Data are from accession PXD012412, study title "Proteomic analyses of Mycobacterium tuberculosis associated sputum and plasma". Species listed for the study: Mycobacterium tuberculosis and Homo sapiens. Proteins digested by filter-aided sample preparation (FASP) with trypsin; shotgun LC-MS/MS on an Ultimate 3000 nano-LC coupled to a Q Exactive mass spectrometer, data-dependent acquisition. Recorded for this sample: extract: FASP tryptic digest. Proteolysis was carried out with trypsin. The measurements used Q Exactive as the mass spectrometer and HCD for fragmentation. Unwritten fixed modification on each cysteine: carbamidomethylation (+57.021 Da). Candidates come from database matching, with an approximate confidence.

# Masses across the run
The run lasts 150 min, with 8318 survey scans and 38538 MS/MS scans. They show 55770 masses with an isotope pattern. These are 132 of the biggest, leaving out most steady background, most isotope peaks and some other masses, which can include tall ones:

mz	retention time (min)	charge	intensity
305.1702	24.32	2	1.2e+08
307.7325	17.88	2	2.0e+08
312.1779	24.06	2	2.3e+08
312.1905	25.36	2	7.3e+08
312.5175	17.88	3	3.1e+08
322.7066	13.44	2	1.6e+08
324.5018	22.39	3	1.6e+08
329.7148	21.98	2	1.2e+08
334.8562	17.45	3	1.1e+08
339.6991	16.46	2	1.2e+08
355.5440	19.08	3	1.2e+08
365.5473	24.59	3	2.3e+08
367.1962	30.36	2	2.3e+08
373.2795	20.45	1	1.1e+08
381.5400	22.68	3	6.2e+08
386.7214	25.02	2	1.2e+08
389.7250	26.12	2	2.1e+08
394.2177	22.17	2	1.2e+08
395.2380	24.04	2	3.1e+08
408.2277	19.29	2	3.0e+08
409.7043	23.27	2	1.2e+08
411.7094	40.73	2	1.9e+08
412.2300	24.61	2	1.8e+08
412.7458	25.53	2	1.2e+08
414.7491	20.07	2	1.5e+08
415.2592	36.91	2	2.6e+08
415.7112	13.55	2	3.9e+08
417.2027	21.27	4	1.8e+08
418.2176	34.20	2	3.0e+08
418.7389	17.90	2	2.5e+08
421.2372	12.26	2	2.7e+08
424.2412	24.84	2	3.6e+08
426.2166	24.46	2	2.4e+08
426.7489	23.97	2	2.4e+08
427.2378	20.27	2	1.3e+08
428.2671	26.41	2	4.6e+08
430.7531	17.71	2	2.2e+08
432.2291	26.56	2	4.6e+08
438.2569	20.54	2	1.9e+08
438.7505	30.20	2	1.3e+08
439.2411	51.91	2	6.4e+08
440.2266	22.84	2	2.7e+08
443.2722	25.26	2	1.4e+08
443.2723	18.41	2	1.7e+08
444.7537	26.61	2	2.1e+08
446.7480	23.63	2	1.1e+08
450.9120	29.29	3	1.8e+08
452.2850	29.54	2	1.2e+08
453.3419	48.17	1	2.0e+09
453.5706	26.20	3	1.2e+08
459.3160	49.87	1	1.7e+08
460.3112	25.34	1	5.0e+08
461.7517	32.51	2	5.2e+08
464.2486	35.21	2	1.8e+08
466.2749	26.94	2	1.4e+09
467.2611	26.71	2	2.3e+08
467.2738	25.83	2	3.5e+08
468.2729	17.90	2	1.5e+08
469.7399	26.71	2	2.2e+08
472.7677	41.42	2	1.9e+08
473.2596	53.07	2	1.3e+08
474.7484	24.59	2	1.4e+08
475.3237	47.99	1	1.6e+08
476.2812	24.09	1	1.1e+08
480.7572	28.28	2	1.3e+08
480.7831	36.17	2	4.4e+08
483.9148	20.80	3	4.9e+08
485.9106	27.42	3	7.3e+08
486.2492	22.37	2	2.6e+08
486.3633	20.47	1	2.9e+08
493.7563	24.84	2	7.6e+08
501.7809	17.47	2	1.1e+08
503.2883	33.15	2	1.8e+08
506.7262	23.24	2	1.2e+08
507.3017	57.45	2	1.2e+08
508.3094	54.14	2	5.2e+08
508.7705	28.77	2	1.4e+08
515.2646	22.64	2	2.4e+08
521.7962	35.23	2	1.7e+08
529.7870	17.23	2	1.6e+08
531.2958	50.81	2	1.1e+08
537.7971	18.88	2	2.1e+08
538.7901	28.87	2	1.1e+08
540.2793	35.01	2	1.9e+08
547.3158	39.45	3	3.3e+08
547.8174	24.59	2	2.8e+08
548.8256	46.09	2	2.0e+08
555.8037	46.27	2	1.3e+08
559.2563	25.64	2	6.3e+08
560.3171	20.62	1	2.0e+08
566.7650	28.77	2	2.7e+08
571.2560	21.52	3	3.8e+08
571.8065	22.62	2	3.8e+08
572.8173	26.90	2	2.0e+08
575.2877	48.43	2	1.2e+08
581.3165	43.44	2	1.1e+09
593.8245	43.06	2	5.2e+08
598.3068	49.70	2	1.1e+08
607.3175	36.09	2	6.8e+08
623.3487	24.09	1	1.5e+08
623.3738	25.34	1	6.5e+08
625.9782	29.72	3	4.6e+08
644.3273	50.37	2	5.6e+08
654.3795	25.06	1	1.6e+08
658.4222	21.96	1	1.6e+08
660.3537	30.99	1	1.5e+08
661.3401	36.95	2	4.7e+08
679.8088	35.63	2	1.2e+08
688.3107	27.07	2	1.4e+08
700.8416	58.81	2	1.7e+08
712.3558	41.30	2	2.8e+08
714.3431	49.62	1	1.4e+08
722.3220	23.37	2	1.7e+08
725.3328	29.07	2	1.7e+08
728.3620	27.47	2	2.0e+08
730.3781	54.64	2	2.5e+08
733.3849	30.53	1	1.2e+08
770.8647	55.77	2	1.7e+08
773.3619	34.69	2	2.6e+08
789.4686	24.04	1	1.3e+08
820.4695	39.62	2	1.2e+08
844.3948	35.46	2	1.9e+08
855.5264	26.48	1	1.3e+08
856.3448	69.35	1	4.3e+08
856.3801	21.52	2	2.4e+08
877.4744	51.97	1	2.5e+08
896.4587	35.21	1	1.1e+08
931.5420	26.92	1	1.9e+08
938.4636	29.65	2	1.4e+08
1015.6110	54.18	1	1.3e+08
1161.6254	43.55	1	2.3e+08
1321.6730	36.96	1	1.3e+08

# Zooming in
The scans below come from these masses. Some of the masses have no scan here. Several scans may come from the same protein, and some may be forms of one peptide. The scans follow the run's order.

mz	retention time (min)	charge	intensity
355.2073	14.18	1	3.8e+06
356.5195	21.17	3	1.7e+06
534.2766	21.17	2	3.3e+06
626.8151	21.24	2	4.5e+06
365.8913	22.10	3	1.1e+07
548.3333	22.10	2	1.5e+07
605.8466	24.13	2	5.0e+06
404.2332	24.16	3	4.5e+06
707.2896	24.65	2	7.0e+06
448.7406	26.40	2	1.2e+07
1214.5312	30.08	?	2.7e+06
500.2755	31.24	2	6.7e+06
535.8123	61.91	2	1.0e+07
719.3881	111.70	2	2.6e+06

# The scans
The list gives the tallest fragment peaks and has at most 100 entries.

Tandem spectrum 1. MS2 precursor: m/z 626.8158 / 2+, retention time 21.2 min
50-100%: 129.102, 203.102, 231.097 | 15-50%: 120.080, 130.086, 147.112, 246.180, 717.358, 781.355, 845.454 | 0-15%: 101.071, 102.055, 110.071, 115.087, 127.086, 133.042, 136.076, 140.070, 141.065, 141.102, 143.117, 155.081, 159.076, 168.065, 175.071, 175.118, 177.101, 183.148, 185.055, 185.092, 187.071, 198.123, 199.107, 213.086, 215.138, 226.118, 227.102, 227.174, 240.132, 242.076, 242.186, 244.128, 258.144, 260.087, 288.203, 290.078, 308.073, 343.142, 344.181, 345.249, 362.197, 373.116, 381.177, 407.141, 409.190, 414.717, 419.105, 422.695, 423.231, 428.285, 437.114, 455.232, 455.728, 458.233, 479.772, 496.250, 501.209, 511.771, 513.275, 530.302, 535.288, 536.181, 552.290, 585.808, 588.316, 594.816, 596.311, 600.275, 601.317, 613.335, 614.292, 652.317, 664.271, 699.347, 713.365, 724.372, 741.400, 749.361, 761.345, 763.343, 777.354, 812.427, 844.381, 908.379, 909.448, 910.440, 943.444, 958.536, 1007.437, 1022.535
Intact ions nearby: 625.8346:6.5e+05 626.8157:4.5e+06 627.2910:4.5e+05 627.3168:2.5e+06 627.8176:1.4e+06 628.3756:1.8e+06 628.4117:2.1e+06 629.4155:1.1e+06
Peptide: TELKECM[Oxidation]VVK (0.99)
Protein: Prolactin-inducible protein (PIP, P12273)
Marked peaks: 147.11 is y1; 246.18 is y2; 345.25 is y3; 652.32 is y5; 781.36 is y6; 909.45 is y7; 455.23 is y7++; 1022.54 is y8; 511.77 is y8++; 231.10 is b2; 344.18 is b3; 601.32 is b5; 761.35 is b6; 381.18 is b6++; 908.38 is b7; 129.10 is y1-H2O; 130.09 is y1-NH3; 428.29 is y4-CH4SO; 588.32 is y5-CH4SO; 717.36 is y6-CH4SO; 763.34 is y6-H2O; 845.45 is y7-CH4SO; 423.23 is y7-CH4SO++; 958.54 is y8-CH4SO; 479.77 is y8-CH4SO++; 213.09 is b2-H2O; 844.38 is b7-CH4SO; 203.10 is a2; 594.82 is precursor-CH4SO++; 407.14 is internal CM[Oxidation]V; 419.11 is internal ECM[Oxidation]-H2O; 437.11 is internal ECM[Oxidation]; 536.18 is internal ECM[Oxidation]V; 102.06 is immonium E; 133.04 is immonium C(cam)

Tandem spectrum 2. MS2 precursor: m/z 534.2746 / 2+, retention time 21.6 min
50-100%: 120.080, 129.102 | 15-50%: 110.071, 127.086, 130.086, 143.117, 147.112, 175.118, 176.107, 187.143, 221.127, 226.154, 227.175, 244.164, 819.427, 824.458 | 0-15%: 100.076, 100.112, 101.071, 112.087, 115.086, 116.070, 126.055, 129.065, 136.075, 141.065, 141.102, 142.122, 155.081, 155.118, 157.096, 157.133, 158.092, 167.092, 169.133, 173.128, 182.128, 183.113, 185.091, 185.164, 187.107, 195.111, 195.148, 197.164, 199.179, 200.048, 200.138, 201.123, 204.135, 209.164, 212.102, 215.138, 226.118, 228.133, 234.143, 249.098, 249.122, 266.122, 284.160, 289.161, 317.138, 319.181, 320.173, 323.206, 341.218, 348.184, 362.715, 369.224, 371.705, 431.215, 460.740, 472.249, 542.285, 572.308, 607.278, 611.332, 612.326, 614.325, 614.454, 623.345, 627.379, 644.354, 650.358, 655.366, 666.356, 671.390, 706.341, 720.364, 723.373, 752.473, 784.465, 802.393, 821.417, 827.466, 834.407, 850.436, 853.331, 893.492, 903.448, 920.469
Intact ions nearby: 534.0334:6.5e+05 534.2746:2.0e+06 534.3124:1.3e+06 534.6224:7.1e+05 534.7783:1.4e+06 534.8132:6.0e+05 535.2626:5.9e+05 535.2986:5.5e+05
Peptide: FTISRDNSK (0.98)
Protein: Immunoglobulin heavy variable 3-23 (IGHV3-23, P01764) (or a close relative)
Marked peaks: 147.11 is y1; 234.14 is y2; 348.18 is y3; 706.34 is y6; 819.43 is y7; 920.47 is y8; 460.74 is y8++; 249.12 is b2; 720.36 is b6; 834.41 is b7; 129.10 is y1-H2O; 130.09 is y1-NH3; 802.39 is y7-NH3; 903.45 is y8-NH3; 221.13 is a2; 472.25 is internal ISRD; 112.09 is immonium R-NH3; 120.08 is immonium F

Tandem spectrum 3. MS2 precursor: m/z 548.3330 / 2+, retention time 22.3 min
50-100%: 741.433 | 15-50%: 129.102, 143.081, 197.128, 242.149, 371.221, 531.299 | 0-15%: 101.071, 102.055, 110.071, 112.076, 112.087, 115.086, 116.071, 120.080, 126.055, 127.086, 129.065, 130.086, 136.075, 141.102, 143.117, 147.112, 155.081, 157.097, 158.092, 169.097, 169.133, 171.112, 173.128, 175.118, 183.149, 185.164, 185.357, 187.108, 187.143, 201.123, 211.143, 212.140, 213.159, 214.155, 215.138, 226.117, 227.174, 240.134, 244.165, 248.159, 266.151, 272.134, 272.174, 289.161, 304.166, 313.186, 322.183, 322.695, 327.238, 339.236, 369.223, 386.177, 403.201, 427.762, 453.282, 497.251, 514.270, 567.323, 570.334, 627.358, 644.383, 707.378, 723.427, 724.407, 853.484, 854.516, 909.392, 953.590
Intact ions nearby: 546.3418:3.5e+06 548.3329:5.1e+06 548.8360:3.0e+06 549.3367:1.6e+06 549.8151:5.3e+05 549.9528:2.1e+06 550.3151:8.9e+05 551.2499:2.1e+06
Peptide: AAVIPIKNNR (0.99)
Protein: Prolactin-inducible protein (PIP, P12273)
Marked peaks: 175.12 is y1; 289.16 is y2; 403.20 is y3; 531.30 is y4; 644.38 is y5; 322.70 is y5++; 741.43 is y6; 371.22 is y6++; 854.52 is y7; 427.76 is y7++; 953.59 is y8; 143.08 is b2; 242.15 is b3; 158.09 is y1-NH3; 272.13 is y2-NH3; 386.18 is y3-NH3; 514.27 is y4-NH3; 627.36 is y5-NH3; 724.41 is y6-NH3; 115.09 is a2; 214.16 is a3; 143.12 is internal AV-CO; 171.11 is internal AV; 183.15 is internal IP-CO; 185.16 is internal VI-CO; 211.14 is internal IP; 213.16 is internal VI; 339.24 is internal PIK; 453.28 is internal PIKN; 567.32 is internal PIKNN; 112.09 is immonium R-NH3

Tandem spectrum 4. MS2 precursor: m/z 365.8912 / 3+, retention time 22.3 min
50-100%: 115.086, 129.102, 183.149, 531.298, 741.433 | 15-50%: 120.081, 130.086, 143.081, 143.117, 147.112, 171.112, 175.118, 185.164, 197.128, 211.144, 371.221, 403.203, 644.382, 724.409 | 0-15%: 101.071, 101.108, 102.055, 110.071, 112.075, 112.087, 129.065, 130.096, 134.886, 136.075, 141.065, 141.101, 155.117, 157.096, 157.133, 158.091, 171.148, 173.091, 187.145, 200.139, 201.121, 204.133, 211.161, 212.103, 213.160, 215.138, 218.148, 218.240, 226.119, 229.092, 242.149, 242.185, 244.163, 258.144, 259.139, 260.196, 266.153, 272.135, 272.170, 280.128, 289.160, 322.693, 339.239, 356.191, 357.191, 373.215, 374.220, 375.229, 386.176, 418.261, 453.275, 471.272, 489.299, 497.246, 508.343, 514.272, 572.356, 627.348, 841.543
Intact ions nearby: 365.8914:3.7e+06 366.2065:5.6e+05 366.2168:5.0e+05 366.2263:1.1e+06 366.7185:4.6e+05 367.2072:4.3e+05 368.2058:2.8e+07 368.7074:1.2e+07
Same neutral mass as scan 3, in a different charge state and at about the same time. Recurring here: that scan's y1, y2, y3, y4, y5, y5++, y6 and y6++.
Peptide: AAVIPIKNNR (0.99)
Protein: Prolactin-inducible protein (PIP, P12273)
Marked peaks: 175.12 is y1; 289.16 is y2; 403.20 is y3; 531.30 is y4; 266.15 is y4++; 644.38 is y5; 322.69 is y5++; 741.43 is y6; 371.22 is y6++; 143.08 is b2; 242.15 is b3; 158.09 is y1-NH3; 272.14 is y2-NH3; 386.18 is y3-NH3; 514.27 is y4-NH3; 724.41 is y6-NH3; 115.09 is a2; 143.12 is internal AV-CO; 171.11 is internal AV; 183.15 is internal IP-CO; 185.16 is internal VI-CO; 211.14 is internal IP; 213.16 is internal VI; 229.09 is internal NN; 242.19 is internal IK; 339.24 is internal PIK; 101.11 is immonium K; 112.09 is immonium R-NH3

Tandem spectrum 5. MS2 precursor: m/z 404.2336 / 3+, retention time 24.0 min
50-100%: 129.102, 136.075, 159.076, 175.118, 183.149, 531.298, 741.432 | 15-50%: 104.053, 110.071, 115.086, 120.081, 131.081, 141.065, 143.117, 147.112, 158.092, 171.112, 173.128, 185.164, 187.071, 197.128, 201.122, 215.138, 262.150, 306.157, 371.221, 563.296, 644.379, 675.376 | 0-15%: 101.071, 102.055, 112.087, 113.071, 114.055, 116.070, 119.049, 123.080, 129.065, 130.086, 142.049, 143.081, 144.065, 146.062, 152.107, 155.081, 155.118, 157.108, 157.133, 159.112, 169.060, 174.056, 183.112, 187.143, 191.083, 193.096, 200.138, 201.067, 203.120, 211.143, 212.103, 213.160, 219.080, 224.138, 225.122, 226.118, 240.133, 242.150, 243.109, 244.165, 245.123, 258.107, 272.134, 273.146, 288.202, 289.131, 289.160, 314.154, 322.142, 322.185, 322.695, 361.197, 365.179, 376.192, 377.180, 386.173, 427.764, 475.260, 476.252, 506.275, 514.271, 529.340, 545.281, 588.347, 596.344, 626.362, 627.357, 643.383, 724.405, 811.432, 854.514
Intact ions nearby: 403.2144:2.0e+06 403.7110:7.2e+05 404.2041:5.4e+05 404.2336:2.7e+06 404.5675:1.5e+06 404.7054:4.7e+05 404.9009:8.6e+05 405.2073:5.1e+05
Against scan 4, the neutral mass is about 115.03 Da heavier. The peaks in common include scan 4's y1, y2, y4, y5, y5++, y6 and y6++. Moved by the same mass: that scan's b2 to 258.11 (b3 here).
Peptide: DAAVIPIKNNR (0.99)
Protein: Prolactin-inducible protein (PIP, P12273)
Marked peaks: 175.12 is y1; 289.16 is y2; 531.30 is y4; 644.38 is y5; 322.70 is y5++; 741.43 is y6; 371.22 is y6++; 854.51 is y7; 427.76 is y7++; 187.07 is b2; 258.11 is b3; 157.11 is y1-H2O; 158.09 is y1-NH3; 272.13 is y2-NH3; 386.17 is y3-NH3; 514.27 is y4-NH3; 627.36 is y5-NH3; 724.41 is y6-NH3; 169.06 is b2-H2O; 159.08 is a2; 242.15 is internal AAV; 112.09 is immonium R-NH3

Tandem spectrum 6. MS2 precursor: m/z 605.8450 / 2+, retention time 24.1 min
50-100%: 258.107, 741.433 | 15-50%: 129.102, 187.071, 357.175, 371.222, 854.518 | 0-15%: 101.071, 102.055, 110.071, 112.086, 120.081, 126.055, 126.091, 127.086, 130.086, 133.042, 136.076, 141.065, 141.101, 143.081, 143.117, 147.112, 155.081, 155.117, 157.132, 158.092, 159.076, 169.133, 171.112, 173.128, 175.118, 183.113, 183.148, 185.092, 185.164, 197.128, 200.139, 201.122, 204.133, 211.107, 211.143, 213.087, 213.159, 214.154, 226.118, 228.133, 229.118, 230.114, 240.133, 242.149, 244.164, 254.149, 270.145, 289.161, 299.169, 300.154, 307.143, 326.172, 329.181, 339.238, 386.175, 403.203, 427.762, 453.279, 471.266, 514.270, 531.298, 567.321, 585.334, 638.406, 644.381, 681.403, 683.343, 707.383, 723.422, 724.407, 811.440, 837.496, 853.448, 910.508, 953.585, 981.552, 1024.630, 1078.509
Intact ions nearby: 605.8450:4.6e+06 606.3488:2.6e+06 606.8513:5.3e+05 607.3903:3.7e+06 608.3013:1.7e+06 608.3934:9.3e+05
The same neutral mass as scan 5, in a different charge state and at about the same time. Shared peaks include scan 5's y1, y2, y4, y5, y6, y6++, y7 and y7++.
Peptide: DAAVIPIKNNR (0.99)
Protein: Prolactin-inducible protein (PIP, P12273)
Marked peaks: 175.12 is y1; 289.16 is y2; 403.20 is y3; 531.30 is y4; 644.38 is y5; 741.43 is y6; 371.22 is y6++; 854.52 is y7; 427.76 is y7++; 953.59 is y8; 1024.63 is y9; 187.07 is b2; 258.11 is b3; 357.18 is b4; 158.09 is y1-NH3; 386.18 is y3-NH3; 514.27 is y4-NH3; 724.41 is y6-NH3; 837.50 is y7-NH3; 159.08 is a2; 230.11 is a3; 329.18 is a4; 143.08 is internal AA; 143.12 is internal AV-CO; 171.11 is internal AV; 183.15 is internal IP-CO; 185.16 is internal VI-CO; 211.14 is internal IP; 213.16 is internal VI; 242.15 is internal AAV; 339.24 is internal PIK; 453.28 is internal PIKN; 567.32 is internal PIKNN; 112.09 is immonium R-NH3

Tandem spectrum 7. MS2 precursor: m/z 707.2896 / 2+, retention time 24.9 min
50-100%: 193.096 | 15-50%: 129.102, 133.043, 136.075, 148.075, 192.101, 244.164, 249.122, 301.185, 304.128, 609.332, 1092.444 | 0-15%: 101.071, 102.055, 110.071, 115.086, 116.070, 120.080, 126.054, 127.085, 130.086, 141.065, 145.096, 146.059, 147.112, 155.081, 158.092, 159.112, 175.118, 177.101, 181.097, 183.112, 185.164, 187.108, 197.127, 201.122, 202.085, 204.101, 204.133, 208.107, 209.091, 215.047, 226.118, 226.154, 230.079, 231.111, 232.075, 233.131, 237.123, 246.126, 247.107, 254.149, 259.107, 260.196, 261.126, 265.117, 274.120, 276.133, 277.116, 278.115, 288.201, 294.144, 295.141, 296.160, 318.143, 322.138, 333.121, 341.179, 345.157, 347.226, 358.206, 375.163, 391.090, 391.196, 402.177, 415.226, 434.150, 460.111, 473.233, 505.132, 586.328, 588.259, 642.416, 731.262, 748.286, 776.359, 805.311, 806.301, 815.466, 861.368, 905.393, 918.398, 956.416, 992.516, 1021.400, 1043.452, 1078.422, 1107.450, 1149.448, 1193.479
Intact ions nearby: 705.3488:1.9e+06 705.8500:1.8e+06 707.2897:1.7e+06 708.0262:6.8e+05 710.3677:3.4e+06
Peptide: unknown

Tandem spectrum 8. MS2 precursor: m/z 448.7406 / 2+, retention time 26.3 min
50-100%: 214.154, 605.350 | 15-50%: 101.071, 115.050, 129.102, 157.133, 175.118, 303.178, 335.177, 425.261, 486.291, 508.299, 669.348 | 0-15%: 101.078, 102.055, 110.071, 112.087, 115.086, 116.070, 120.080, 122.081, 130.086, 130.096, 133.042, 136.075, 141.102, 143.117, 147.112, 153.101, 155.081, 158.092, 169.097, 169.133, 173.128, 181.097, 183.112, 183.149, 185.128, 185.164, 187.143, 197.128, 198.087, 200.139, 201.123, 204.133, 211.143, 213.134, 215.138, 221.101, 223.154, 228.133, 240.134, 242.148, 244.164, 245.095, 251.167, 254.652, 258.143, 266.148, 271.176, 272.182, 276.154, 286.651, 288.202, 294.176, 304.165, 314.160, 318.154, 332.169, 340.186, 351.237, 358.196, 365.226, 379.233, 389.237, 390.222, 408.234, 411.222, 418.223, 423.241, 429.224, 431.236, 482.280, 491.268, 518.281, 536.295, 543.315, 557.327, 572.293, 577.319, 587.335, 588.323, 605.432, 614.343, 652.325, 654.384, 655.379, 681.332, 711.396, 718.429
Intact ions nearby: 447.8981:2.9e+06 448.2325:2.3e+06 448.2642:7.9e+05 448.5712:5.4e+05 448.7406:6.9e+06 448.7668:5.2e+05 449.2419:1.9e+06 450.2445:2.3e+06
Peptide: NLPM[Oxidation]HLR (0.99)
Protein: NFX1-type zinc finger-containing protein 1 (ZNFX1, Q9P2E3)
Marked peaks: 175.12 is y1; 288.20 is y2; 425.26 is y3; 572.29 is y4; 286.65 is y4++; 669.35 is y5; 335.18 is y5++; 228.13 is b2; 158.09 is y1-NH3; 271.18 is y2-NH3; 408.23 is y3-NH3; 508.30 is y4-CH4SO; 254.65 is y4-CH4SO++; 605.35 is y5-CH4SO; 652.33 is y5-NH3; 303.18 is y5-CH4SO++; 718.43 is y6-CH4SO; 200.14 is a2; 110.07 is immonium H; 112.09 is immonium R-NH3

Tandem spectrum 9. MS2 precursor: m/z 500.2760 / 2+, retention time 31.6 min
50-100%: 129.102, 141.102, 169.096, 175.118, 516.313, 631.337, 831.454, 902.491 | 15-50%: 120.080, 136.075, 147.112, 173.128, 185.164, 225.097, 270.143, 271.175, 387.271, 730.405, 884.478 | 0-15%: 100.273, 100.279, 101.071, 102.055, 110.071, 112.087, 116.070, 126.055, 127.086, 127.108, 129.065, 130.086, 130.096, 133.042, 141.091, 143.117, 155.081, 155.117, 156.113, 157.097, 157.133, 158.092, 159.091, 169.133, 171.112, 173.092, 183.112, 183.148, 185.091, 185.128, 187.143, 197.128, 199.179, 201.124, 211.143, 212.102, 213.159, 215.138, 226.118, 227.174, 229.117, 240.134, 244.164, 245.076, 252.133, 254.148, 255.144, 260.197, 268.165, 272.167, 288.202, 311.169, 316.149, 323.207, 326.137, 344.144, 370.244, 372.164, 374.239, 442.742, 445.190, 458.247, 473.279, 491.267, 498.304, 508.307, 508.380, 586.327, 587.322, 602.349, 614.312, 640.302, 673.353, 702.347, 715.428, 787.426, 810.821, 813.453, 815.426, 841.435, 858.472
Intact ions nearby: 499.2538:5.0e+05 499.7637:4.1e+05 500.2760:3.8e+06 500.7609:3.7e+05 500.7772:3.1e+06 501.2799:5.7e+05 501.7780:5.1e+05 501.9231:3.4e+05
Peptide: PATVDEVLR (0.99)
Protein: Cornulin (CRNN, Q9UBG3)
Marked peaks: 175.12 is y1; 288.20 is y2; 387.27 is y3; 516.31 is y4; 631.34 is y5; 730.41 is y6; 831.45 is y7; 902.49 is y8; 169.10 is b2; 270.14 is b3; 158.09 is y1-NH3; 271.18 is y2-NH3; 370.24 is y3-NH3; 498.30 is y4-H2O; 614.31 is y5-NH3; 884.48 is y8-H2O; 442.74 is y8-H2O++; 252.13 is b3-H2O; 141.10 is a2; 491.27 is precursor-H2O++; 155.08 is internal AT-H2O; 173.09 is internal AT; 173.13 is internal TV-CO; 183.11 is internal TV-H2O; 185.16 is internal VL-CO; 201.12 is internal TV; 213.16 is internal VL; 229.12 is internal EV; 245.08 is internal DE; 316.15 is internal TVD; 344.14 is internal VDE; 445.19 is internal TVDE; 102.06 is immonium E; 112.09 is immonium R-NH3

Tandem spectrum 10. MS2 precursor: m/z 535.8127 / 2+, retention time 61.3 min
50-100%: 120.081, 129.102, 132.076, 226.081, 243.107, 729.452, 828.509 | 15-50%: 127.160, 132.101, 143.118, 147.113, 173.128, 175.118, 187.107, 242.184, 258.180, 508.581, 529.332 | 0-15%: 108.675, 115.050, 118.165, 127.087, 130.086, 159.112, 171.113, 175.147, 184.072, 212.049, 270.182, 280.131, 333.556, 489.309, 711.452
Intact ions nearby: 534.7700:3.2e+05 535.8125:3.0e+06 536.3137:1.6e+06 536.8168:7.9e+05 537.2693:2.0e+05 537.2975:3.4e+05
Peptide: no reliable match

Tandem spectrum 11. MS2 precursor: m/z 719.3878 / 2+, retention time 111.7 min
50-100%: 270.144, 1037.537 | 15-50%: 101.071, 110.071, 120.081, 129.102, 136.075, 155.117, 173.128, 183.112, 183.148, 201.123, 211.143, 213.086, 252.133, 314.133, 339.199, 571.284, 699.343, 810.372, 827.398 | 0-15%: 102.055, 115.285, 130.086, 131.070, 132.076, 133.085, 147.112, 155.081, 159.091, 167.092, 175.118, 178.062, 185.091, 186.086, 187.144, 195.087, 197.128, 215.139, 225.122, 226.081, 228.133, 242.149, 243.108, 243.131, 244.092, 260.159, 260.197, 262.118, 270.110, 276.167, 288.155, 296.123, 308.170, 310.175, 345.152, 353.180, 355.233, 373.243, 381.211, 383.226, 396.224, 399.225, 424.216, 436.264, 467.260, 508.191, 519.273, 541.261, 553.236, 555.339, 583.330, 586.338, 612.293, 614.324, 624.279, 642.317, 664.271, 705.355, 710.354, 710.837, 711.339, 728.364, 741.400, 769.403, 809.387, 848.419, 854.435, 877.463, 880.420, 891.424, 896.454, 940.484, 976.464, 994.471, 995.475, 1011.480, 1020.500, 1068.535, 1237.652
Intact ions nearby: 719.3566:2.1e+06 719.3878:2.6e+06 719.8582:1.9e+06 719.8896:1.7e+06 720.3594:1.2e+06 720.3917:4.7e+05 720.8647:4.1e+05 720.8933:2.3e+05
Peptide: ISSIPLQGAFNYK (0.99)
Protein: Prolactin-inducible protein (PIP, P12273)
Marked peaks: 147.11 is y1; 310.18 is y2; 424.22 is y3; 571.28 is y4; 642.32 is y5; 699.34 is y6; 827.40 is y7; 940.48 is y8; 1037.54 is y9; 519.27 is y9++; 1237.65 is y11; 201.12 is b2; 288.16 is b3; 129.10 is y1-H2O; 130.09 is y1-NH3; 810.37 is y7-NH3; 183.11 is b2-H2O; 270.14 is b3-H2O; 383.23 is b4-H2O; 173.13 is a2; 260.16 is a3; 183.15 is internal IP-CO; 186.09 is internal QG; 211.14 is internal IP; 242.15 is internal LQ; 262.12 is internal FN; 339.20 is internal PLQ; 396.22 is internal PLQG; 467.26 is internal PLQGA; 614.32 is internal PLQGAF; 101.07 is immonium Q; 120.08 is immonium F; 136.08 is immonium Y

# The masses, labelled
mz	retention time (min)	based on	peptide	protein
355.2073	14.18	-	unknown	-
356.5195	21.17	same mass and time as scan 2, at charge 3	FTISRDNSK	IGHV3-23 (or a close relative)
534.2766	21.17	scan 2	FTISRDNSK	IGHV3-23 (or a close relative)
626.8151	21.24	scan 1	TELKECM[Oxidation]VVK	PIP
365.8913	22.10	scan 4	AAVIPIKNNR	PIP
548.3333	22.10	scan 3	AAVIPIKNNR	PIP
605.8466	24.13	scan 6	DAAVIPIKNNR	PIP
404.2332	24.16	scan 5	DAAVIPIKNNR	PIP
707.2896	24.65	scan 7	unknown	-
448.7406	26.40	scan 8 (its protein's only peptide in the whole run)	NLPM[Oxidation]HLR	ZNFX1 (rests on one peptide)
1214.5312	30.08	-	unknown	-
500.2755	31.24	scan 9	PATVDEVLR	CRNN
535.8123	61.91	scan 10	unknown	-
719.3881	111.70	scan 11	ISSIPLQGAFNYK	PIP

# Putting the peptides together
- Scans 1, 3, 4, 5, 6 and 11: 4 peptides of Prolactin-inducible protein (PIP, P12273). These scans cover residues 60-69, 73-85 and 126-136 of its 146 residues.